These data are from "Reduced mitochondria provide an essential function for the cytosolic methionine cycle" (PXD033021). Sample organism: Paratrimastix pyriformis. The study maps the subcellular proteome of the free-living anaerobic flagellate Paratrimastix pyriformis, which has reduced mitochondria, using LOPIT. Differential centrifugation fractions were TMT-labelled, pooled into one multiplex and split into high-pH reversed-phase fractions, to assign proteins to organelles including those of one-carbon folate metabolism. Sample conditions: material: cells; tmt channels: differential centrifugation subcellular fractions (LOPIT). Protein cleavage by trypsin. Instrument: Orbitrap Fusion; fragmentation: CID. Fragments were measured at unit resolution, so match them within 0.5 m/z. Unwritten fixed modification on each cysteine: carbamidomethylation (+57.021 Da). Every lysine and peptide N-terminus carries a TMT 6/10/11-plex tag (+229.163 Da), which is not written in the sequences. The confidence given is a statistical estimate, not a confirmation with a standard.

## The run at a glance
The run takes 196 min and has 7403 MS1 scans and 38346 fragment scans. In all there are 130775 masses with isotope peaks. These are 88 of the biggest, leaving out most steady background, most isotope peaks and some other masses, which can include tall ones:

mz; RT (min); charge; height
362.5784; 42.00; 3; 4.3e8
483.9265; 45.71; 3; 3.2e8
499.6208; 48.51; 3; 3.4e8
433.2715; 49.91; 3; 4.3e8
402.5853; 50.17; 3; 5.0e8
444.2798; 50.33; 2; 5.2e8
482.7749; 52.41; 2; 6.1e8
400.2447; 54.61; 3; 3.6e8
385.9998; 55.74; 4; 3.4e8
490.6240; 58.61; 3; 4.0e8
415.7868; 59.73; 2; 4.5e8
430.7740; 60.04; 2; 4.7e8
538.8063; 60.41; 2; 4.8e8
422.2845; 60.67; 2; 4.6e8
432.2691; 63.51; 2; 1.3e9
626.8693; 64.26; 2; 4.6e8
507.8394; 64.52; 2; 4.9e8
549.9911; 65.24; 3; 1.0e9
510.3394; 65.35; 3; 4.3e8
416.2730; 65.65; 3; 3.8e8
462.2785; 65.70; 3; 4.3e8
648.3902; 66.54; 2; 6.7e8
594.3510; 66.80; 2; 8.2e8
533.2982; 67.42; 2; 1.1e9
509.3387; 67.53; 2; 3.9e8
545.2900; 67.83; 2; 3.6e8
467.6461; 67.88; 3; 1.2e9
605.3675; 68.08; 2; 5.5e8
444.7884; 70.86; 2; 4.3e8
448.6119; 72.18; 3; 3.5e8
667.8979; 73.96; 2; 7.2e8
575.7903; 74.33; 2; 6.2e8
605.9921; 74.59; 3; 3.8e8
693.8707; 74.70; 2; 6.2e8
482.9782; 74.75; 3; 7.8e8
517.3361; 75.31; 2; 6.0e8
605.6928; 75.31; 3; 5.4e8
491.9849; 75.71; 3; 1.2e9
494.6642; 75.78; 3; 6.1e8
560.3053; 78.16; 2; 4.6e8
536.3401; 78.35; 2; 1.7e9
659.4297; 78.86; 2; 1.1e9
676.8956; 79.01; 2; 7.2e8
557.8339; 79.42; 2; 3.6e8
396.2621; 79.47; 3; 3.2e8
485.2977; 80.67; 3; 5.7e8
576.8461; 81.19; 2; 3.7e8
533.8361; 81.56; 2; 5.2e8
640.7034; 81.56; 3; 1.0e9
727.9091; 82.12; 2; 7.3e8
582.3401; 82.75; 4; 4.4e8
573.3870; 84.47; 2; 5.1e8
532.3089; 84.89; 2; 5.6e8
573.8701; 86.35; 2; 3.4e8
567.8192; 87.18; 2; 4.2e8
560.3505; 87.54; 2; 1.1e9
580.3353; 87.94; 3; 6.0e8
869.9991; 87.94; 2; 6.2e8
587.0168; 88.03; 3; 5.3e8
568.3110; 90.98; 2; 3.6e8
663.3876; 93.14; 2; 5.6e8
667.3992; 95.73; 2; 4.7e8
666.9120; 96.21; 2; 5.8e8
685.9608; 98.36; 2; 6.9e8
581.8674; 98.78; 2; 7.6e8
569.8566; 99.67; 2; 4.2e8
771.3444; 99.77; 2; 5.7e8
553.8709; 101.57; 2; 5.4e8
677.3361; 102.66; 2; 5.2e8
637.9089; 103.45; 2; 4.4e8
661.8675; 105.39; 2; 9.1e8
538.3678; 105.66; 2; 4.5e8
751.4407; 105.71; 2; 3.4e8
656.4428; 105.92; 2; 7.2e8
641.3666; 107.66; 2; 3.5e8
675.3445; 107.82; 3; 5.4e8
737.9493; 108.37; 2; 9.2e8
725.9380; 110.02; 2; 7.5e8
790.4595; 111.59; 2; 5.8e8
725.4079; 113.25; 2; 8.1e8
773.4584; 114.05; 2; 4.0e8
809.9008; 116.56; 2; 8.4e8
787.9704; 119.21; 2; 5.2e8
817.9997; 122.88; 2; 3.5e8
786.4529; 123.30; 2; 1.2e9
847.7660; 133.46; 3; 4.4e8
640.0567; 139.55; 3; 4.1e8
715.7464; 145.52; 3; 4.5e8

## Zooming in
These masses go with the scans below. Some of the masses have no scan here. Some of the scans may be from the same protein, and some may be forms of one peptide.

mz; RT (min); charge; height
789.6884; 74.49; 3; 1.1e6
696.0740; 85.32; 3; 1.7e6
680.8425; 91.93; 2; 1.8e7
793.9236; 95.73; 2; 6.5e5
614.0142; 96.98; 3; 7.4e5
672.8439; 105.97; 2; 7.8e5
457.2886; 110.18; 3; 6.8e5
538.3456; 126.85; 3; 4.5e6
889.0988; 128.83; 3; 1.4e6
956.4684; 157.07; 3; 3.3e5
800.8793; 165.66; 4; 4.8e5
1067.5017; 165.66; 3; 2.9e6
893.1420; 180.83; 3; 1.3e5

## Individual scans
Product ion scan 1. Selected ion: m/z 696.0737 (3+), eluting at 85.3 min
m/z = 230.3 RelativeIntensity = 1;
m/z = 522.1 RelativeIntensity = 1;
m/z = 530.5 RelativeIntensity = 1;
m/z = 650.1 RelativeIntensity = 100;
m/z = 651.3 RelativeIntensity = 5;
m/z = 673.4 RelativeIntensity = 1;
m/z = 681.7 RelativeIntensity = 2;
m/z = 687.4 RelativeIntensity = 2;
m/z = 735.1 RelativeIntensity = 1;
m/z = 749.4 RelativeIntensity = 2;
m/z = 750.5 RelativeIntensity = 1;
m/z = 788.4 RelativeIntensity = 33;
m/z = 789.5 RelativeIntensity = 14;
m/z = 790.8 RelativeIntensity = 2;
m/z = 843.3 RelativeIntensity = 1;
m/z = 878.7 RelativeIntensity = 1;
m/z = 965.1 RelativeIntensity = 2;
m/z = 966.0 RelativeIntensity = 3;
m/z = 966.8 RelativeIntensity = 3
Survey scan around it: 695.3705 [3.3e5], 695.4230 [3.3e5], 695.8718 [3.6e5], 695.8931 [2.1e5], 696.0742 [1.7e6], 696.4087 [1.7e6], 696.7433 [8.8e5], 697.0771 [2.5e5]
Peak annotations: 650.1: y10^2+; 673.4: b5; 749.4: y4; 750.5: y4 isotope; 788.4: b6; 789.5: b6 isotope
Matches:
#1 TATGLDPAAPGRPYLK: strong, 90%

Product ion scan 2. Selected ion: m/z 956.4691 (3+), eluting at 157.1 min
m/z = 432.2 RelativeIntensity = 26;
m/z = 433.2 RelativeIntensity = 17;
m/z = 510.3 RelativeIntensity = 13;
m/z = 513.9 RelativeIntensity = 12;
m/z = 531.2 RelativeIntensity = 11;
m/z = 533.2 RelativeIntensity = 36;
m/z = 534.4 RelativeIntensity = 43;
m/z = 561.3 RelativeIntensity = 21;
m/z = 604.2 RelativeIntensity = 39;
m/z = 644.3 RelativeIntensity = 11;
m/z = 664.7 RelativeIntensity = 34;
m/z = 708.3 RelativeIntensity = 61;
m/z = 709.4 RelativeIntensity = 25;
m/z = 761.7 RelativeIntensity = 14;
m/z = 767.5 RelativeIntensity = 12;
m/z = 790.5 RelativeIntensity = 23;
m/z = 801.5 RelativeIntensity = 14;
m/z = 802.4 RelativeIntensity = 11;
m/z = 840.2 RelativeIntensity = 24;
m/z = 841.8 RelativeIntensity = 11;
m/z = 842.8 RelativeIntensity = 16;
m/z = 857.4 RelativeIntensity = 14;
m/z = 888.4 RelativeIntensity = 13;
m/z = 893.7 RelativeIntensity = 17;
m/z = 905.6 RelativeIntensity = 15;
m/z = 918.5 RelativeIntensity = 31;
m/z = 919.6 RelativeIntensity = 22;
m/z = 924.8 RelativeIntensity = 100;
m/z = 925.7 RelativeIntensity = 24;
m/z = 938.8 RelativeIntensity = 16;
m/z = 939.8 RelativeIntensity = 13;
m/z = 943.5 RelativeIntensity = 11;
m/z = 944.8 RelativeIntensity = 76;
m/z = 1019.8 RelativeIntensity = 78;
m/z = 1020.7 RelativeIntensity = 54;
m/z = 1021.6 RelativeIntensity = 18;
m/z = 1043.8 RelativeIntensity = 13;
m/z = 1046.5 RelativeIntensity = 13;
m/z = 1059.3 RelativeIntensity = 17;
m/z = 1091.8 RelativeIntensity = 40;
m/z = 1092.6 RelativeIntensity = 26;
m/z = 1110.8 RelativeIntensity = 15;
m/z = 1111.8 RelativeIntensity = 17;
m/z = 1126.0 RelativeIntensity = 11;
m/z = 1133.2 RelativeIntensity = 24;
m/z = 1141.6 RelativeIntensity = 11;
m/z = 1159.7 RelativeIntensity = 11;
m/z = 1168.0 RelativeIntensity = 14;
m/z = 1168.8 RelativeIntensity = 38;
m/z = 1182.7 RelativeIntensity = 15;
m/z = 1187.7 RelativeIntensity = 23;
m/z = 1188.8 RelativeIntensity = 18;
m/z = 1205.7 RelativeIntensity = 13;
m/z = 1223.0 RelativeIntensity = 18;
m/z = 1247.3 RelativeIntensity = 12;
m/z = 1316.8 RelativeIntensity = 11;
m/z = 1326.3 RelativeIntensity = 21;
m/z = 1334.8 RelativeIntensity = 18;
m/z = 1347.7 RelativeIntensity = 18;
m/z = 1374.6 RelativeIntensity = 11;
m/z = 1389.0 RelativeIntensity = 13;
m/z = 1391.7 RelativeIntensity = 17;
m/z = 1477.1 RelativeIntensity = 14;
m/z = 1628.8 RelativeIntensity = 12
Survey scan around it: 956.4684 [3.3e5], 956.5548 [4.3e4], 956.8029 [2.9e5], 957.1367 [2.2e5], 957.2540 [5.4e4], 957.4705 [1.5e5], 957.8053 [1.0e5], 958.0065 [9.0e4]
Peak annotations: 432.2: y3; 533.2: y4; 561.3: b3; 604.2: y5; 708.3: b4; 709.4: b4 isotope; 761.7: y13^2+; 767.5: b13^2+; 790.5: y6; 888.4: y7-NH3; 905.6: y7; 918.5: b6; 919.6: b6 isotope; 924.8: y17^2+ or b16^2+; 1019.8: b7; 1020.7: b7 isotope; 1091.8: y9; 1092.6: y9 isotope; 1168.0: b20^2+; 1187.7: b9; 1188.8: b9 isotope; 1205.7: y10; 1334.8: y11; 1391.7: y12
Matches:
#1 AFIFPITPASAMGENADDWATEQR: very strong, 99%

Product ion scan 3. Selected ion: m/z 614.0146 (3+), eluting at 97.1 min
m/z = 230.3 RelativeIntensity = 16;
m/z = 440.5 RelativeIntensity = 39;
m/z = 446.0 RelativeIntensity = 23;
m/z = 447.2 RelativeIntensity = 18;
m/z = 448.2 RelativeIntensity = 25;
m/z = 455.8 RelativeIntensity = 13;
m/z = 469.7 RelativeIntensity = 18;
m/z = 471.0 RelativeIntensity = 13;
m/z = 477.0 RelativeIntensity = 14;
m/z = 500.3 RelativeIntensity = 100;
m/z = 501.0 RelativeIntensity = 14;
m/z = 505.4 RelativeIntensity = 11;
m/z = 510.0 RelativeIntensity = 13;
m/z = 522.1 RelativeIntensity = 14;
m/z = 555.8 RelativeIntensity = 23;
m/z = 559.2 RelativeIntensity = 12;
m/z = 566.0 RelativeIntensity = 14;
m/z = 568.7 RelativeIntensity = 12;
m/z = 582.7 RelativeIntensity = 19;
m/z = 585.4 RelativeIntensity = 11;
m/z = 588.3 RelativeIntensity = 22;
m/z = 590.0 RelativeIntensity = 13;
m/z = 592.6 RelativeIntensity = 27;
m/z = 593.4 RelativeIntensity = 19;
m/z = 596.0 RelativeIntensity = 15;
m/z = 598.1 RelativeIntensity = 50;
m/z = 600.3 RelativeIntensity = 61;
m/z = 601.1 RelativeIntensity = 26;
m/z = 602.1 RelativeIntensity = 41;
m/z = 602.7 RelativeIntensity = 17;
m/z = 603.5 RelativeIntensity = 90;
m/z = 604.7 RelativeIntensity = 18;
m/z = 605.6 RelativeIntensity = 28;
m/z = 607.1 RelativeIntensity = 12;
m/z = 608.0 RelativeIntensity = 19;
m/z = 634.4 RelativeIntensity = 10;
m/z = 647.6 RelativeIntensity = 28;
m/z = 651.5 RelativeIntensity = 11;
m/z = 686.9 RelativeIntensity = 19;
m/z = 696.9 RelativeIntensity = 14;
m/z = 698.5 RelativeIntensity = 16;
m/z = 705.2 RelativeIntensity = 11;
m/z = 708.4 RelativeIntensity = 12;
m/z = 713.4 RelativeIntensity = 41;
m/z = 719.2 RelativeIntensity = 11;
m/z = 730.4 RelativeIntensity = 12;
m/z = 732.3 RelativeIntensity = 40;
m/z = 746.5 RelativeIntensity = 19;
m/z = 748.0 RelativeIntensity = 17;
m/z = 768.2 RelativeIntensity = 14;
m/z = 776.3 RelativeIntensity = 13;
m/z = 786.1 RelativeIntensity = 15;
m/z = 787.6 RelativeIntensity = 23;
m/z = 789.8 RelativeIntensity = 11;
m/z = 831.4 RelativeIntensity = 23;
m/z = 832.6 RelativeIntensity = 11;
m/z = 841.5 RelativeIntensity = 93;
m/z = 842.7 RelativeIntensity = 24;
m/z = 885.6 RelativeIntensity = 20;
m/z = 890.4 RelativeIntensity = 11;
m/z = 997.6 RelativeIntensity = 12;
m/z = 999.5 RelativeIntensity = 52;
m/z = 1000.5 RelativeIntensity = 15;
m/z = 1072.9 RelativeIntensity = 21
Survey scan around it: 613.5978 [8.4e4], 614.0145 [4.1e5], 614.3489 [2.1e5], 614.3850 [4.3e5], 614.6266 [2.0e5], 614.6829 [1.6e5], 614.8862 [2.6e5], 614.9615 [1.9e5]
Peak annotations: 448.2: y4; 469.7: b7^2+; 500.3: y9^2+; 505.4: b8^2+; 600.3: b4; 601.1: b4 isotope; 608.0: precursor-H2O^3+; 696.9: b11^2+; 713.4: b5; 732.3: y6; 746.5: b12^2+; 831.4: y7; 832.6: y7 isotope; 841.5: b6; 999.5: y9; 1000.5: y9 isotope
Matches:
#1 IAGELQPAVFHVSSR: very strong, 99%

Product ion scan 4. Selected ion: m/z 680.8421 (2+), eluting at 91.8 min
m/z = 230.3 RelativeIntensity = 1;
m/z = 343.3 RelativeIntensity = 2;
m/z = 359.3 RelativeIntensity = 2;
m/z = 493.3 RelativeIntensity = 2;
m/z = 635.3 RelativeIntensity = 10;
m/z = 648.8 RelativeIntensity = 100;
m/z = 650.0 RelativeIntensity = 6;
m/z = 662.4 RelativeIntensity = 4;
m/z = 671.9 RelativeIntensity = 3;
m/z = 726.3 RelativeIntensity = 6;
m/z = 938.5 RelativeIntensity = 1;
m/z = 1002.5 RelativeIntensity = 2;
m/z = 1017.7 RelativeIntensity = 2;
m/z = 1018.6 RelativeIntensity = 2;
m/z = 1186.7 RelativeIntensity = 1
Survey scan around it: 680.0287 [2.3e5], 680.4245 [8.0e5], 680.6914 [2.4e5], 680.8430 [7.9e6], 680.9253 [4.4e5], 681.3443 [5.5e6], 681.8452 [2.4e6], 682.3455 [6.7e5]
Peak annotations: 359.3: y3; 635.3: y5; 671.9: precursor-H2O^2+; 726.3: b4; 1002.5: b6; 1186.7: b8
Matches:
#1 AM[Oxidation]YDFEALR: strong, 90%

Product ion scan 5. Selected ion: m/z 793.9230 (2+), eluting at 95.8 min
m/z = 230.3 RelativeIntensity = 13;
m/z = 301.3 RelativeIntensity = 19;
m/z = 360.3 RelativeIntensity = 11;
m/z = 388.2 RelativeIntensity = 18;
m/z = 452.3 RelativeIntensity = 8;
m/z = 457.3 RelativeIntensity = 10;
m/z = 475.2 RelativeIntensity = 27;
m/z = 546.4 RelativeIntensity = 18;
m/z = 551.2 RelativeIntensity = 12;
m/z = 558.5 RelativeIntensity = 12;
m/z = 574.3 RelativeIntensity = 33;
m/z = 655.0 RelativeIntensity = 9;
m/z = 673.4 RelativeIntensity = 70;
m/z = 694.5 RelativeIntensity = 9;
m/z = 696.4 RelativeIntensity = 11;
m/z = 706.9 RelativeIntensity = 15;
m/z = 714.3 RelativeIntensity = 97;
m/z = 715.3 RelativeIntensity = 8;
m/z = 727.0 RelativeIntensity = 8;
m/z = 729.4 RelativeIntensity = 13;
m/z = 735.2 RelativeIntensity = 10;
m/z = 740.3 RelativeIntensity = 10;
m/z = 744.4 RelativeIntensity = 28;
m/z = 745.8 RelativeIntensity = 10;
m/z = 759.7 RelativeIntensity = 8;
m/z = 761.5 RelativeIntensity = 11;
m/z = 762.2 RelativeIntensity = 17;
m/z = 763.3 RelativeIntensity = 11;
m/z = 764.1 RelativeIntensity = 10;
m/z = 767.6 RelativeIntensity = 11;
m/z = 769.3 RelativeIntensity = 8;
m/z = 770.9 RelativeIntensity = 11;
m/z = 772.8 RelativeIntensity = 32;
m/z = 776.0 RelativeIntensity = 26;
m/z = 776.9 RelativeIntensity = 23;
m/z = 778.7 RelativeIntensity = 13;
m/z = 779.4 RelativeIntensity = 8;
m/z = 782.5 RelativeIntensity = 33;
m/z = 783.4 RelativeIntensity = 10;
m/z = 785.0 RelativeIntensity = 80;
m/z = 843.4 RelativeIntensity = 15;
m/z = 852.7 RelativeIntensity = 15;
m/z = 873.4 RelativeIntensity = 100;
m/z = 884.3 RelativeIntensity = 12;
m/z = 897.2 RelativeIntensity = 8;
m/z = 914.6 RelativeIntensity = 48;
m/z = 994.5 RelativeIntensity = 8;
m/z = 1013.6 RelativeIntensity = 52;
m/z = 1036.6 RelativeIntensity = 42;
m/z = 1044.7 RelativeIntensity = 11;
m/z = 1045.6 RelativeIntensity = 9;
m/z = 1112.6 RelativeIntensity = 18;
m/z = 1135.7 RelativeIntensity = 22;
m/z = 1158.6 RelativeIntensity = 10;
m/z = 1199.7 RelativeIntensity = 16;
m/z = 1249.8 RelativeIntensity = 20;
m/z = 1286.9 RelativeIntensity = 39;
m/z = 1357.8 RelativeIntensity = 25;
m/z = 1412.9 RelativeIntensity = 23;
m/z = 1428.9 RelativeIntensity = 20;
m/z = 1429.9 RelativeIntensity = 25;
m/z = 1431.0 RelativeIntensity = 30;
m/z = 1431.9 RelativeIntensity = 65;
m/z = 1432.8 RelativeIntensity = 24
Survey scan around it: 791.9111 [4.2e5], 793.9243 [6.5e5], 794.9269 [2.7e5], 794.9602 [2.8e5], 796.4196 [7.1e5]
Peak annotations: 301.3: b1; 360.3: a2; 388.2: b2; 452.3: y3; 457.3: b3-H2O; 475.2: b3; 546.4: a4; 551.2: y4; 574.3: b4; 673.4: b5; 696.4: y5-H2O; 714.3: y5; 715.3: y5 isotope; 744.4: b6; 785.0: precursor-H2O^2+; 843.4: y6; 873.4: b7; 914.6: y7; 1013.6: y8; 1036.6: b8; 1112.6: y9; 1135.7: b9; 1199.7: y10; 1249.8: b10; 1286.9: y11; 1412.9: b11
Matches:
#1 ASSVVAEYVNYR: very strong, 99%

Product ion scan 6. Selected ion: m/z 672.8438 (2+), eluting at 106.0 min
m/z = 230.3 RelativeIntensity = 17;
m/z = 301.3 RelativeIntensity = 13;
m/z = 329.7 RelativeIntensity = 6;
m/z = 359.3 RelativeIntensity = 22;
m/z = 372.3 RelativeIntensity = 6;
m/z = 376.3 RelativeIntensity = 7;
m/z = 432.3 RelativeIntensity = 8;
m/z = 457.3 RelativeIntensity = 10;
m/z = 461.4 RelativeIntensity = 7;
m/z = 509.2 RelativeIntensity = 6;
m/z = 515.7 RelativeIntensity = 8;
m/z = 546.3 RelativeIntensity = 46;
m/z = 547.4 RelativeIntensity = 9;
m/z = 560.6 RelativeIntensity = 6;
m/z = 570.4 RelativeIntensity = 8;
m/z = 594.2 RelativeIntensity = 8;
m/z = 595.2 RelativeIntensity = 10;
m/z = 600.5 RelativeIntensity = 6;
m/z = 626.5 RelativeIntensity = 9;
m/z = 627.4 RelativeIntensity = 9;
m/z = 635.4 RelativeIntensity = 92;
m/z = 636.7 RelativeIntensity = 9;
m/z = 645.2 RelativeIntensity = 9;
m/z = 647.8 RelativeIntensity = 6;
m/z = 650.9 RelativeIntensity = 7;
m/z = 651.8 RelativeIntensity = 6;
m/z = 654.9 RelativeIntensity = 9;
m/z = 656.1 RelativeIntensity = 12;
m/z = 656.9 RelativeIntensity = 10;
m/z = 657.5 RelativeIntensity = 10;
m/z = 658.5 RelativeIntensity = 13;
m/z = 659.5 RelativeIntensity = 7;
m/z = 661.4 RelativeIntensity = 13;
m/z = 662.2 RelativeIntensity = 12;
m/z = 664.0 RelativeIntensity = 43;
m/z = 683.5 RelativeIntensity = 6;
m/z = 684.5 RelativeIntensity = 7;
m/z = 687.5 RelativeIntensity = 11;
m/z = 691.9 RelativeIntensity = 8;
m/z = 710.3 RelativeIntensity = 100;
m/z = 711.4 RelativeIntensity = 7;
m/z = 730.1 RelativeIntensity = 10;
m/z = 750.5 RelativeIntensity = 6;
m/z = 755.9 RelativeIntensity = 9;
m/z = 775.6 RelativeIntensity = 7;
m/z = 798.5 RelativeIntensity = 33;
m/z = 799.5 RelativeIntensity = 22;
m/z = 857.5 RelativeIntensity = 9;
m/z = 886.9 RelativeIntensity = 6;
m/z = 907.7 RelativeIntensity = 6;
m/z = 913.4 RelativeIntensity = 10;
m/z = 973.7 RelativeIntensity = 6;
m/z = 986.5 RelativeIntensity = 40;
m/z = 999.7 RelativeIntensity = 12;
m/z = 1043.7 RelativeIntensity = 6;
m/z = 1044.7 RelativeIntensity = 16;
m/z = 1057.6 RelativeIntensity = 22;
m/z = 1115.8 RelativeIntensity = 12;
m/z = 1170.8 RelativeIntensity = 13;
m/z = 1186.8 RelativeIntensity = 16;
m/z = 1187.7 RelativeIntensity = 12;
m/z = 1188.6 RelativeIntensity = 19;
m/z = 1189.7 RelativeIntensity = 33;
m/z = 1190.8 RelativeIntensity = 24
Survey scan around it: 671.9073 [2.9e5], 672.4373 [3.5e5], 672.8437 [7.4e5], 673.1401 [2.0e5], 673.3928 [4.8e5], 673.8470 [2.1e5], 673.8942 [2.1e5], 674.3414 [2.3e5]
Compared with scan 4, the neutral mass is about 16.00 Da lighter. Recurring here: that scan's y3 and y5. Moved by the same mass: that scan's b4 to 710.3, b6 to 986.5, b8 to 1170.8.
Peak annotations: 301.3: b1; 359.3: y3; 432.3: b2; 457.3: y7^2+; 595.2: b3; 635.4: y5; 664.0: precursor-H2O^2+; 710.3: b4; 711.4: b4 isotope; 750.5: y6; 857.5: b5; 913.4: y7; 986.5: b6; 1044.7: y8; 1057.6: b7; 1170.8: b8
Matches:
#1 AMYDFEALR: very strong, 99%

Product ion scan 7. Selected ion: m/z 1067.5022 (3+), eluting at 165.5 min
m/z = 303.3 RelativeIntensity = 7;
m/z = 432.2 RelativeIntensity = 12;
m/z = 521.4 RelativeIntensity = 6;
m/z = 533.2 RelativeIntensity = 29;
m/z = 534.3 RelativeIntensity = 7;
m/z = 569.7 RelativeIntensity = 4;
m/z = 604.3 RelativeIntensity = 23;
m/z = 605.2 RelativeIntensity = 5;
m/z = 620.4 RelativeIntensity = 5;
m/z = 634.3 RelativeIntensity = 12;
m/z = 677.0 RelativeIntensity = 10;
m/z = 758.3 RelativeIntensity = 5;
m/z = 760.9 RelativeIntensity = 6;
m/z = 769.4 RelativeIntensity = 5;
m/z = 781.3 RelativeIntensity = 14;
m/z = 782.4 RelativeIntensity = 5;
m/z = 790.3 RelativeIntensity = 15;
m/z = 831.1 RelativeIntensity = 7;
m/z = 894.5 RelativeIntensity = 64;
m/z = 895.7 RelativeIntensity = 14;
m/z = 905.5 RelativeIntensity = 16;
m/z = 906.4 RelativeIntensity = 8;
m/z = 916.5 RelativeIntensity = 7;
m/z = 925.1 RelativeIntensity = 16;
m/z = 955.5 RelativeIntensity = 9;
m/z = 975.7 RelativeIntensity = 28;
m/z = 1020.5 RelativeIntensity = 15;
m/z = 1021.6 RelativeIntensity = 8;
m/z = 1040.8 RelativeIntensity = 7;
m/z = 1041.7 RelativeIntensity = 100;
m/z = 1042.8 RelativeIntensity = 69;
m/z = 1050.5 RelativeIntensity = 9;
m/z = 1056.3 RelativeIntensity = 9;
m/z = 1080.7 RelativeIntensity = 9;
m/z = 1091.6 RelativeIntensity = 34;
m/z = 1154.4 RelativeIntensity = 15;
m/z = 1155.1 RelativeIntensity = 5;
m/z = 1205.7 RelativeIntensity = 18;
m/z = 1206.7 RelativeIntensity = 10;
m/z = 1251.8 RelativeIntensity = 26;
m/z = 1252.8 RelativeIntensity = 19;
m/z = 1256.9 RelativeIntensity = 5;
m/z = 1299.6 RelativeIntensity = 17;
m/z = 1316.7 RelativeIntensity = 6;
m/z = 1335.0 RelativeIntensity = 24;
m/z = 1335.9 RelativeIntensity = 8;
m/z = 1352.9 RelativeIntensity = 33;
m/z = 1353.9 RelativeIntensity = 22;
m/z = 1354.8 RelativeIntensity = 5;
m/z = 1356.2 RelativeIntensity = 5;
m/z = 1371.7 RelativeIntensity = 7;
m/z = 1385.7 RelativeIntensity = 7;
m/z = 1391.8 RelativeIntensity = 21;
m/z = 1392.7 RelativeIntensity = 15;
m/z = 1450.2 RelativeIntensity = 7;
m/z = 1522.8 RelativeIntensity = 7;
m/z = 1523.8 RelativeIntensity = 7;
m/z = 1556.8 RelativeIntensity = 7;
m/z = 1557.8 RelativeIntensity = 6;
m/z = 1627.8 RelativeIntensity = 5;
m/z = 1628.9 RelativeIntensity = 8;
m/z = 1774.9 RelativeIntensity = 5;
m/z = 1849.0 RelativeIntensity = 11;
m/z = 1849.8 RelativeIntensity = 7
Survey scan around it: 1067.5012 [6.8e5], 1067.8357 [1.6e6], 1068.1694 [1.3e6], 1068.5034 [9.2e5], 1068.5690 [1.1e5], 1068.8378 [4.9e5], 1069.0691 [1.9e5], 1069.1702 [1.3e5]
Relative to scan 2, the neutral mass is about 333.10 Da heavier. The peaks in common include that scan's y4, y5, y6, y7, y9, y10 and y12. Shifted by that mass: scan 2's b3 to 894.5 (b6 here), b4 to 1041.7 (b7 here), b6 to 1251.8 (b9 here), b7 to 1352.9 (b10 here).
Peak annotations: 303.3: y2; 432.2: y3 or b2; 533.2: y4; 534.3: y4 isotope; 604.3: y5; 605.2: y5 isotope; 634.3: b4; 677.0: b10^2+; 781.3: b5; 782.4: b5 isotope; 790.3: y6; 831.1: b14-H2O^2+; 894.5: b6; 895.7: b6 isotope; 905.5: y7; 906.4: y7 isotope; 925.1: y17^2+ or b16-H2O^2+; 975.7: y18^2+; 1020.5: y8; 1021.6: y8 isotope; 1041.7: b7; 1042.8: b7 isotope; 1080.7: y20^2+; 1091.6: y9; 1154.4: y21^2+; 1205.7: y10; 1206.7: y10 isotope; 1251.8: b9; 1252.8: b9 isotope; 1316.7: y11-H2O; 1352.9: b10; 1353.9: b10 isotope; 1391.8: y12; 1392.7: y12 isotope; 1522.8: y13; 1523.8: y13 isotope; 1849.0: y17 or b16-H2O
Matches:
#1 SDMAFIFPITPASAMGENADDWATEQR: very strong, 99%

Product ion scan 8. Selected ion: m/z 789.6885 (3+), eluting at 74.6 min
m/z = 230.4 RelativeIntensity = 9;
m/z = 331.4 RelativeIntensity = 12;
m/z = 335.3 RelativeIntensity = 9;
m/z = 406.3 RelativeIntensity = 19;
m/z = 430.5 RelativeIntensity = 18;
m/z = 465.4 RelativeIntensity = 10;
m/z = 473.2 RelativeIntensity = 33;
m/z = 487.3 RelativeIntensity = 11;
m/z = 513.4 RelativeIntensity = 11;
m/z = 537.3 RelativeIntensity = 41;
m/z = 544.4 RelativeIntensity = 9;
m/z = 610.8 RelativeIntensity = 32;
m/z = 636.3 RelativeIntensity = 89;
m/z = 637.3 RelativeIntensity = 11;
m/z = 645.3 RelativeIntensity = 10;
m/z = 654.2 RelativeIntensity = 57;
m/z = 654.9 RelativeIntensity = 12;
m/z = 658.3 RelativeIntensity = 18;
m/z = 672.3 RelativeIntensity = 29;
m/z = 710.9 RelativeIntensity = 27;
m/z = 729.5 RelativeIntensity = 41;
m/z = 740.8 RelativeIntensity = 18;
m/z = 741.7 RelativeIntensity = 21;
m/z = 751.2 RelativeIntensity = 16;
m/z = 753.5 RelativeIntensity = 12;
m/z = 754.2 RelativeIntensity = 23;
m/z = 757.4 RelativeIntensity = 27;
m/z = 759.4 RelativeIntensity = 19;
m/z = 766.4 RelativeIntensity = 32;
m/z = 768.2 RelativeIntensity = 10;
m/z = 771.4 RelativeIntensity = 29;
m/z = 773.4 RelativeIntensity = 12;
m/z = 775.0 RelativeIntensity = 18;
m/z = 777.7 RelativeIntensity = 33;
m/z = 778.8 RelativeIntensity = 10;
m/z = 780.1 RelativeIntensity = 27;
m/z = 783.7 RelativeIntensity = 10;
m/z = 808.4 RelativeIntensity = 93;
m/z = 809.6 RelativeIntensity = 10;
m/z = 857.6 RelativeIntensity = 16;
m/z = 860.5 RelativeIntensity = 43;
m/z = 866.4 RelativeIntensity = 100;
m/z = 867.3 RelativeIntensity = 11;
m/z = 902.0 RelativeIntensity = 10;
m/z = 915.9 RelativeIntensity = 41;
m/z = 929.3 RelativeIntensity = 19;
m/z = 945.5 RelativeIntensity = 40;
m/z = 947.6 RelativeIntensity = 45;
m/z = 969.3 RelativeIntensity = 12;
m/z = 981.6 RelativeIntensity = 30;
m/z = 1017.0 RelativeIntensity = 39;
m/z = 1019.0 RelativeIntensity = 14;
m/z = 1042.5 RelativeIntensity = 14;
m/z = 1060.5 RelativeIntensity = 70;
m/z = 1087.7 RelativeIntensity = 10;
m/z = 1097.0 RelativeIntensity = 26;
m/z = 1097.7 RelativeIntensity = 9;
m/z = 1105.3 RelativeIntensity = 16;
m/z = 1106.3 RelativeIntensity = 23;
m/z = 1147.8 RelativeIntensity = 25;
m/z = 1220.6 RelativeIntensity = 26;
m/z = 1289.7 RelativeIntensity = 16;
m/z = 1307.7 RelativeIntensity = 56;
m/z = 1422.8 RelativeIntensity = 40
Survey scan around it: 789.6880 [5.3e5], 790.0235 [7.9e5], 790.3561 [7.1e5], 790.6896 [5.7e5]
Peak annotations: 331.4: b1; 335.3: y2; 406.3: y3; 430.5: b2; 473.2: y8^2+; 487.3: b3; 537.3: y4; 544.4: b4; 610.8: y10^2+; 636.3: y5; 637.3: y5 isotope; 645.3: y11-H2O^2+ or b11-H2O^2+; 654.2: y11^2+ or b11^2+; 672.3: b5; 710.9: y12^2+; 729.5: b6; 751.2: y6; 754.2: y13^2+; 771.4: b13-H2O^2+; 783.7: precursor-H2O^3+; 808.4: y7; 857.6: b15-H2O^2+; 860.5: b7; 866.4: b15^2+; 915.9: b16^2+; 945.5: y8; 947.6: b8; 969.3: y18^2+; 981.6: b17^2+; 1017.0: b18^2+; 1019.0: y19^2+; 1042.5: b9-H2O or y9-H2O; 1060.5: y9 or b9; 1097.0: b19^2+; 1147.8: b10; 1220.6: y10; 1289.7: b11-H2O or y11-H2O; 1307.7: b11 or y11; 1422.8: b12
Matches:
#1 TVGGQGMSISCDHGDVMACR: very strong, 99%

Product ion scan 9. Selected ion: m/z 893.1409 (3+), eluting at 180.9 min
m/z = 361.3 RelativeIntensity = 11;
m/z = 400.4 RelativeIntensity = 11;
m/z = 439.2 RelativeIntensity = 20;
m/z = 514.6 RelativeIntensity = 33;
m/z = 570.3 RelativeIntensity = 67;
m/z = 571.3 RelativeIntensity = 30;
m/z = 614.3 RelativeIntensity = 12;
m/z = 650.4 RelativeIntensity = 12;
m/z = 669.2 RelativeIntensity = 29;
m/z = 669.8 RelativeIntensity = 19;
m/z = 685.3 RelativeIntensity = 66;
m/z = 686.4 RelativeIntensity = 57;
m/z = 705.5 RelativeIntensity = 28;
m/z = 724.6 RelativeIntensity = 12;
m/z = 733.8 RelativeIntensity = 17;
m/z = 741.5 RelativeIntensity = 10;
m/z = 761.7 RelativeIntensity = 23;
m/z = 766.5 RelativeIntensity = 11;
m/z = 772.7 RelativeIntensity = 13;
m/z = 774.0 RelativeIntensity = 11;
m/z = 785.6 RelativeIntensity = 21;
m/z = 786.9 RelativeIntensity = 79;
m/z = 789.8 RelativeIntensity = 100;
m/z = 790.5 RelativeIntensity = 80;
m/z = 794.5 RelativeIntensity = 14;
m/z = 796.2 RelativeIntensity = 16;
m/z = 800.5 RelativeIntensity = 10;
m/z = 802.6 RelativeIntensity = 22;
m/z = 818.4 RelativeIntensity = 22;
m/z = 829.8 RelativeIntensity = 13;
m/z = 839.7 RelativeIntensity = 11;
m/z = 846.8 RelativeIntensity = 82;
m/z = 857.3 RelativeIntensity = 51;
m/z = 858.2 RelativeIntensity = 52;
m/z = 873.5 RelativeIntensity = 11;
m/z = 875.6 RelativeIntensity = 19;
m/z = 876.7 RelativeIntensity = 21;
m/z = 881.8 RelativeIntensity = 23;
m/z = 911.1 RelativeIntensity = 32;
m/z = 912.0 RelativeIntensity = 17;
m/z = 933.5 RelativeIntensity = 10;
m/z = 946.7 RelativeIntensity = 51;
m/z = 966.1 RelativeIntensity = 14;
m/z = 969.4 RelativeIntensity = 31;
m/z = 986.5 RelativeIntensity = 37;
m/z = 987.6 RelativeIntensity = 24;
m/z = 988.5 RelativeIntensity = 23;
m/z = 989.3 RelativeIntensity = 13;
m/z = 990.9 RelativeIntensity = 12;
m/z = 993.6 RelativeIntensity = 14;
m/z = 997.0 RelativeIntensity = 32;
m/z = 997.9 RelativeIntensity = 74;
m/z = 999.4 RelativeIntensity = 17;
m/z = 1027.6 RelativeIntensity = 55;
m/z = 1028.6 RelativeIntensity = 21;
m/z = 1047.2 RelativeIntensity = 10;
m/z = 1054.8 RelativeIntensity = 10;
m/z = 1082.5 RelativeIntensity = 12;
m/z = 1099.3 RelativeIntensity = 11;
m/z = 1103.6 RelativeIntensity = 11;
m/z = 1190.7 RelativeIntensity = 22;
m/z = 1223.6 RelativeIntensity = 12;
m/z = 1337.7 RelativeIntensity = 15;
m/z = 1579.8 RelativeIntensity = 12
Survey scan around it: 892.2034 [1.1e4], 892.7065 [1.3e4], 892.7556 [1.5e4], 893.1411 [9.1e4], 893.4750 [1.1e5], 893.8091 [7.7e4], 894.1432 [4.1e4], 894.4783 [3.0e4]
Peak annotations: 400.4: b2; 570.3: y5; 571.3: y5 isotope; 614.3: b4; 685.3: y6; 724.6: b11-H2O^2+; 733.8: b11^2+; 789.8: b12^2+; 800.5: b6; 846.8: b13^2+; 857.3: y8; 873.5: y15-H2O^2+; 911.1: b14^2+; 946.7: b15^2+; 966.1: y17-H2O^2+; 969.4: y9-NH3; 986.5: y9; 987.6: y9 isotope; 997.0: b16^2+; 1027.6: b8; 1028.6: b8 isotope; 1054.8: b17^2+; 1190.7: b9; 1337.7: b10
Matches:
#1 GLVDDANIYFQLLEATN[Deamidated]PIANR: moderate, 70%
#2 GLVDDANIYFQLLEATNPIAN[Deamidated]R: very weak, 25%
Same sequence; the site is what is uncertain.

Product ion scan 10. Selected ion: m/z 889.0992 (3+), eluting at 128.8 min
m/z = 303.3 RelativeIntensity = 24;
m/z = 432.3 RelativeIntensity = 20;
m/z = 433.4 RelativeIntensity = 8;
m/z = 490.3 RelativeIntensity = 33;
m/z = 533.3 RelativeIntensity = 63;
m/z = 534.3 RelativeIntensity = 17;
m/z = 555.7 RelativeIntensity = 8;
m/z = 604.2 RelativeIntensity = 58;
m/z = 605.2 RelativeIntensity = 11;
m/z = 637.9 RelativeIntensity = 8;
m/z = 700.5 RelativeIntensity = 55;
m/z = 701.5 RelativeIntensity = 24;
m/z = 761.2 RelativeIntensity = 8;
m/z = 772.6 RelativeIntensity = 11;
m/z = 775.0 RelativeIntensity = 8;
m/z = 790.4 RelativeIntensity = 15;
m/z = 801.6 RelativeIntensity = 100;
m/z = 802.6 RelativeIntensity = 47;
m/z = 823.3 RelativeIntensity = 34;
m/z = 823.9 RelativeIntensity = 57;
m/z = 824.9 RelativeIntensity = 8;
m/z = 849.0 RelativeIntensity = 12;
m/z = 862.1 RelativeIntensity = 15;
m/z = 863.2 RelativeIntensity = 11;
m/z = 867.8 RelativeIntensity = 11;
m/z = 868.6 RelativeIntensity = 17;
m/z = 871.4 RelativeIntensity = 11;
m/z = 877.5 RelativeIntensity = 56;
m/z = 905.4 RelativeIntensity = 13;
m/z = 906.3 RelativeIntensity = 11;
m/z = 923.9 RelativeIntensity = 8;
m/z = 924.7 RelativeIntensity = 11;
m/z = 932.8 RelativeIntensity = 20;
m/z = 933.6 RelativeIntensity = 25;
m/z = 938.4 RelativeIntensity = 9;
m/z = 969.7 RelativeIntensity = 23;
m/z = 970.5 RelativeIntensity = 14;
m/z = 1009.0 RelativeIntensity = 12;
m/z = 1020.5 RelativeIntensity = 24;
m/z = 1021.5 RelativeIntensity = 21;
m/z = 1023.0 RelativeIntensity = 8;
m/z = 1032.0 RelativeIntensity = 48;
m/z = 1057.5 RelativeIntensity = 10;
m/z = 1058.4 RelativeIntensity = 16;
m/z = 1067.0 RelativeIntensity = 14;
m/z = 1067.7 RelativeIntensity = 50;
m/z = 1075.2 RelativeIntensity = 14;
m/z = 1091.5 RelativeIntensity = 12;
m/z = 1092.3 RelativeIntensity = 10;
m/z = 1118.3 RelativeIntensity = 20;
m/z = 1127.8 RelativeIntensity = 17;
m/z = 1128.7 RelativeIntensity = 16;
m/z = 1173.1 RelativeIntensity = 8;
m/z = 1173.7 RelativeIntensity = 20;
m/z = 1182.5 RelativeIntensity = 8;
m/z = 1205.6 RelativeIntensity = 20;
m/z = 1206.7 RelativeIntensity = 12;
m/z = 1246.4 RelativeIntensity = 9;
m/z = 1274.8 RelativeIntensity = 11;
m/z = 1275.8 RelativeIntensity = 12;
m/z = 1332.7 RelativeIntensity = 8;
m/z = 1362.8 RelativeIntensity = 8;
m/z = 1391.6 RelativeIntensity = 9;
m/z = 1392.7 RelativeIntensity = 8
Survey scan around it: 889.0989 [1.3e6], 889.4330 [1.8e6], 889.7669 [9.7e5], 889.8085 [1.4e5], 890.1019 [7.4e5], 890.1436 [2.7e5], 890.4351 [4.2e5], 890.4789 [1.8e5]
Against scan 2, the neutral mass is about 202.11 Da lighter. Shared peaks include that scan's y3, y4, y5, y6, y7, y9, y10 and y12. Moved by the same mass, divided by the ion's charge: that scan's b20^2+ to 1067.0 (b18^2+ here).
Peak annotations: 303.3: y2; 432.3: y3; 433.4: y3 isotope; 490.3: b2; 533.3: y4; 534.3: y4 isotope; 604.2: y5; 605.2: y5 isotope; 637.9: b10^2+; 700.5: b4; 701.5: b4 isotope; 790.4: y6; 801.6: b5; 802.6: b5 isotope; 823.9: b14^2+; 849.0: y15^2+; 905.4: y7; 923.9: y17-H2O^2+; 932.8: y17^2+; 938.4: b16^2+; 969.7: b7; 970.5: b7 isotope; 1020.5: y8; 1032.0: b17^2+; 1067.0: b18^2+; 1091.5: y9; 1092.3: y9 isotope; 1127.8: b9; 1182.5: b20^2+; 1205.6: y10; 1206.7: y10 isotope; 1246.4: b21^2+; 1274.8: b10; 1391.6: y12; 1392.7: y12 isotope
Matches:
#1 IFPITPASAM[Oxidation]GENADDWATEQR: very strong, 99%

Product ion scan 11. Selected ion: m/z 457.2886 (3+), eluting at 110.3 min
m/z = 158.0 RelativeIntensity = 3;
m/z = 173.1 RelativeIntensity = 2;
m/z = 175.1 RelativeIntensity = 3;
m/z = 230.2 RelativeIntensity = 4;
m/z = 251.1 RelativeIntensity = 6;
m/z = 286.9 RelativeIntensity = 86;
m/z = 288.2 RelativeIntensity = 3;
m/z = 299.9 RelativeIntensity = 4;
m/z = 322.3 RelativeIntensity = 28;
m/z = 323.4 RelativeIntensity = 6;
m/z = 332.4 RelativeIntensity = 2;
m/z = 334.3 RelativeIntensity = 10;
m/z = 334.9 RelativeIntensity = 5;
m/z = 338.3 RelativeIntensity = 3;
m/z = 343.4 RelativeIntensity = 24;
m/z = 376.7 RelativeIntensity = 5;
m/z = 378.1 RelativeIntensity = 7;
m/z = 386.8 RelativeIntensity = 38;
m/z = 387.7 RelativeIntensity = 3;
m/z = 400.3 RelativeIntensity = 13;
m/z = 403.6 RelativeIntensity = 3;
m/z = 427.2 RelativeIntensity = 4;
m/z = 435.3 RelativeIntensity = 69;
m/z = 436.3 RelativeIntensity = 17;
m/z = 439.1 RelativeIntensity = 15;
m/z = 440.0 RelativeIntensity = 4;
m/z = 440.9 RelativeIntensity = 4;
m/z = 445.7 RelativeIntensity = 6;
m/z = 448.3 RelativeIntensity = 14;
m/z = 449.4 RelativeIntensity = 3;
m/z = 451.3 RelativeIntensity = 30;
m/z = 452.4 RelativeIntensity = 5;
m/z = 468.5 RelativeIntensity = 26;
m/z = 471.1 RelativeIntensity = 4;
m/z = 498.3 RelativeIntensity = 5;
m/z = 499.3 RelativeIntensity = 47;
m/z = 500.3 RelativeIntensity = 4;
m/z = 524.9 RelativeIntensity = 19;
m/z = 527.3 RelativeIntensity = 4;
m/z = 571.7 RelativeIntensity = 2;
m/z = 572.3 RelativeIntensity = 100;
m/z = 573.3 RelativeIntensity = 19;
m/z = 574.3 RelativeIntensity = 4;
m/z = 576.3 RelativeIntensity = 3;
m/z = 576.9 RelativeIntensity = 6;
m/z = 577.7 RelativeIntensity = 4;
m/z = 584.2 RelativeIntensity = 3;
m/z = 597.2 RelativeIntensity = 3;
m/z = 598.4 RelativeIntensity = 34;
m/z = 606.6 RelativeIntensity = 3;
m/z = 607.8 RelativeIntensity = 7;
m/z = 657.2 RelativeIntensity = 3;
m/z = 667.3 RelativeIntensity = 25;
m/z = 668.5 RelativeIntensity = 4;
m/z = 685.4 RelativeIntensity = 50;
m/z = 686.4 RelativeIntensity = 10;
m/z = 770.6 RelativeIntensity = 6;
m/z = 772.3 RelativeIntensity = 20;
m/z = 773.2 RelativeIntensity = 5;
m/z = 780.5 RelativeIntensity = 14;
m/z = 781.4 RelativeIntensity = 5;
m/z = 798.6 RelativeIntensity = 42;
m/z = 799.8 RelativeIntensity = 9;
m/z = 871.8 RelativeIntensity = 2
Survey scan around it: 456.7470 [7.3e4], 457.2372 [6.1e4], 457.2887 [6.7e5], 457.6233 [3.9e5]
Peak annotations: 175.1: y1; 286.9: y4^2+; 322.3: y2; 334.3: b5-H2O^2+ or y5-H2O^2+; 386.8: y6^2+; 400.3: b2; 435.3: y3; 451.3: precursor-H2O^3+; 468.5: b7^2+; 499.3: b3; 500.3: b3 isotope; 524.9: b8^2+; 572.3: y4; 573.3: y4 isotope; 598.4: b4 or b9^2+; 685.4: y5; 686.4: y5 isotope; 780.5: b6-H2O; 781.4: b6-H2O isotope; 798.6: b6
Matches:
#1 IGVVSIHLFR: very strong, 99%

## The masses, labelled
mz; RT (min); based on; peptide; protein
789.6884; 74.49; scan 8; TVGGQGMSISCDHGDVMACR; Pyruvate:ferredoxin oxidoreductase (A0ABQ8U3W5)
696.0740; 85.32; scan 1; TATGLDPAAPGRPYLK; Pyruvate:ferredoxin oxidoreductase (A0ABQ8U3W5)
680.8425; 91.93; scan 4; AM[Oxidation]YDFEALR; Pyruvate:ferredoxin oxidoreductase (A0ABQ8U3W5)
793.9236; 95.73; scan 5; ASSVVAEYVNYR; Pyruvate:ferredoxin oxidoreductase (A0ABQ8U3W5)
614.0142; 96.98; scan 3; IAGELQPAVFHVSSR; Pyruvate:ferredoxin oxidoreductase (A0ABQ8U3W5)
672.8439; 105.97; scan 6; AMYDFEALR; Pyruvate:ferredoxin oxidoreductase (A0ABQ8U3W5)
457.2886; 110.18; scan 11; IGVVSIHLFR; Pyruvate:ferredoxin oxidoreductase (A0ABQ8U3W5)
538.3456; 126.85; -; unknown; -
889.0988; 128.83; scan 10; IFPITPASAM[Oxidation]GENADDWATEQR; Pyruvate:ferredoxin oxidoreductase (A0ABQ8U3W5)
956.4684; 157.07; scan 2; AFIFPITPASAMGENADDWATEQR; Pyruvate:ferredoxin oxidoreductase (A0ABQ8U3W5)
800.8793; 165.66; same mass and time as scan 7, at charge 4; SDMAFIFPITPASAMGENADDWATEQR; Pyruvate:ferredoxin oxidoreductase (A0ABQ8U3W5)
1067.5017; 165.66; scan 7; SDMAFIFPITPASAMGENADDWATEQR; Pyruvate:ferredoxin oxidoreductase (A0ABQ8U3W5)
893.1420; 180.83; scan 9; GLVDDANIYFQLLEATN[Deamidated]PIANR (site uncertain); Pyruvate:ferredoxin oxidoreductase (A0ABQ8U3W5)

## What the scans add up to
- Scans 1, 2, 3, 4, 5, 6, 7, 8, 9, 10 and 11: 10 peptides of Pyruvate:ferredoxin oxidoreductase (PAPYR_12211, A0ABQ8U3W5). These scans cover residues 452-467, 733-759, 811-845, 904-912, 929-950, 991-1002 and 1009-1018 of its 1870 residues.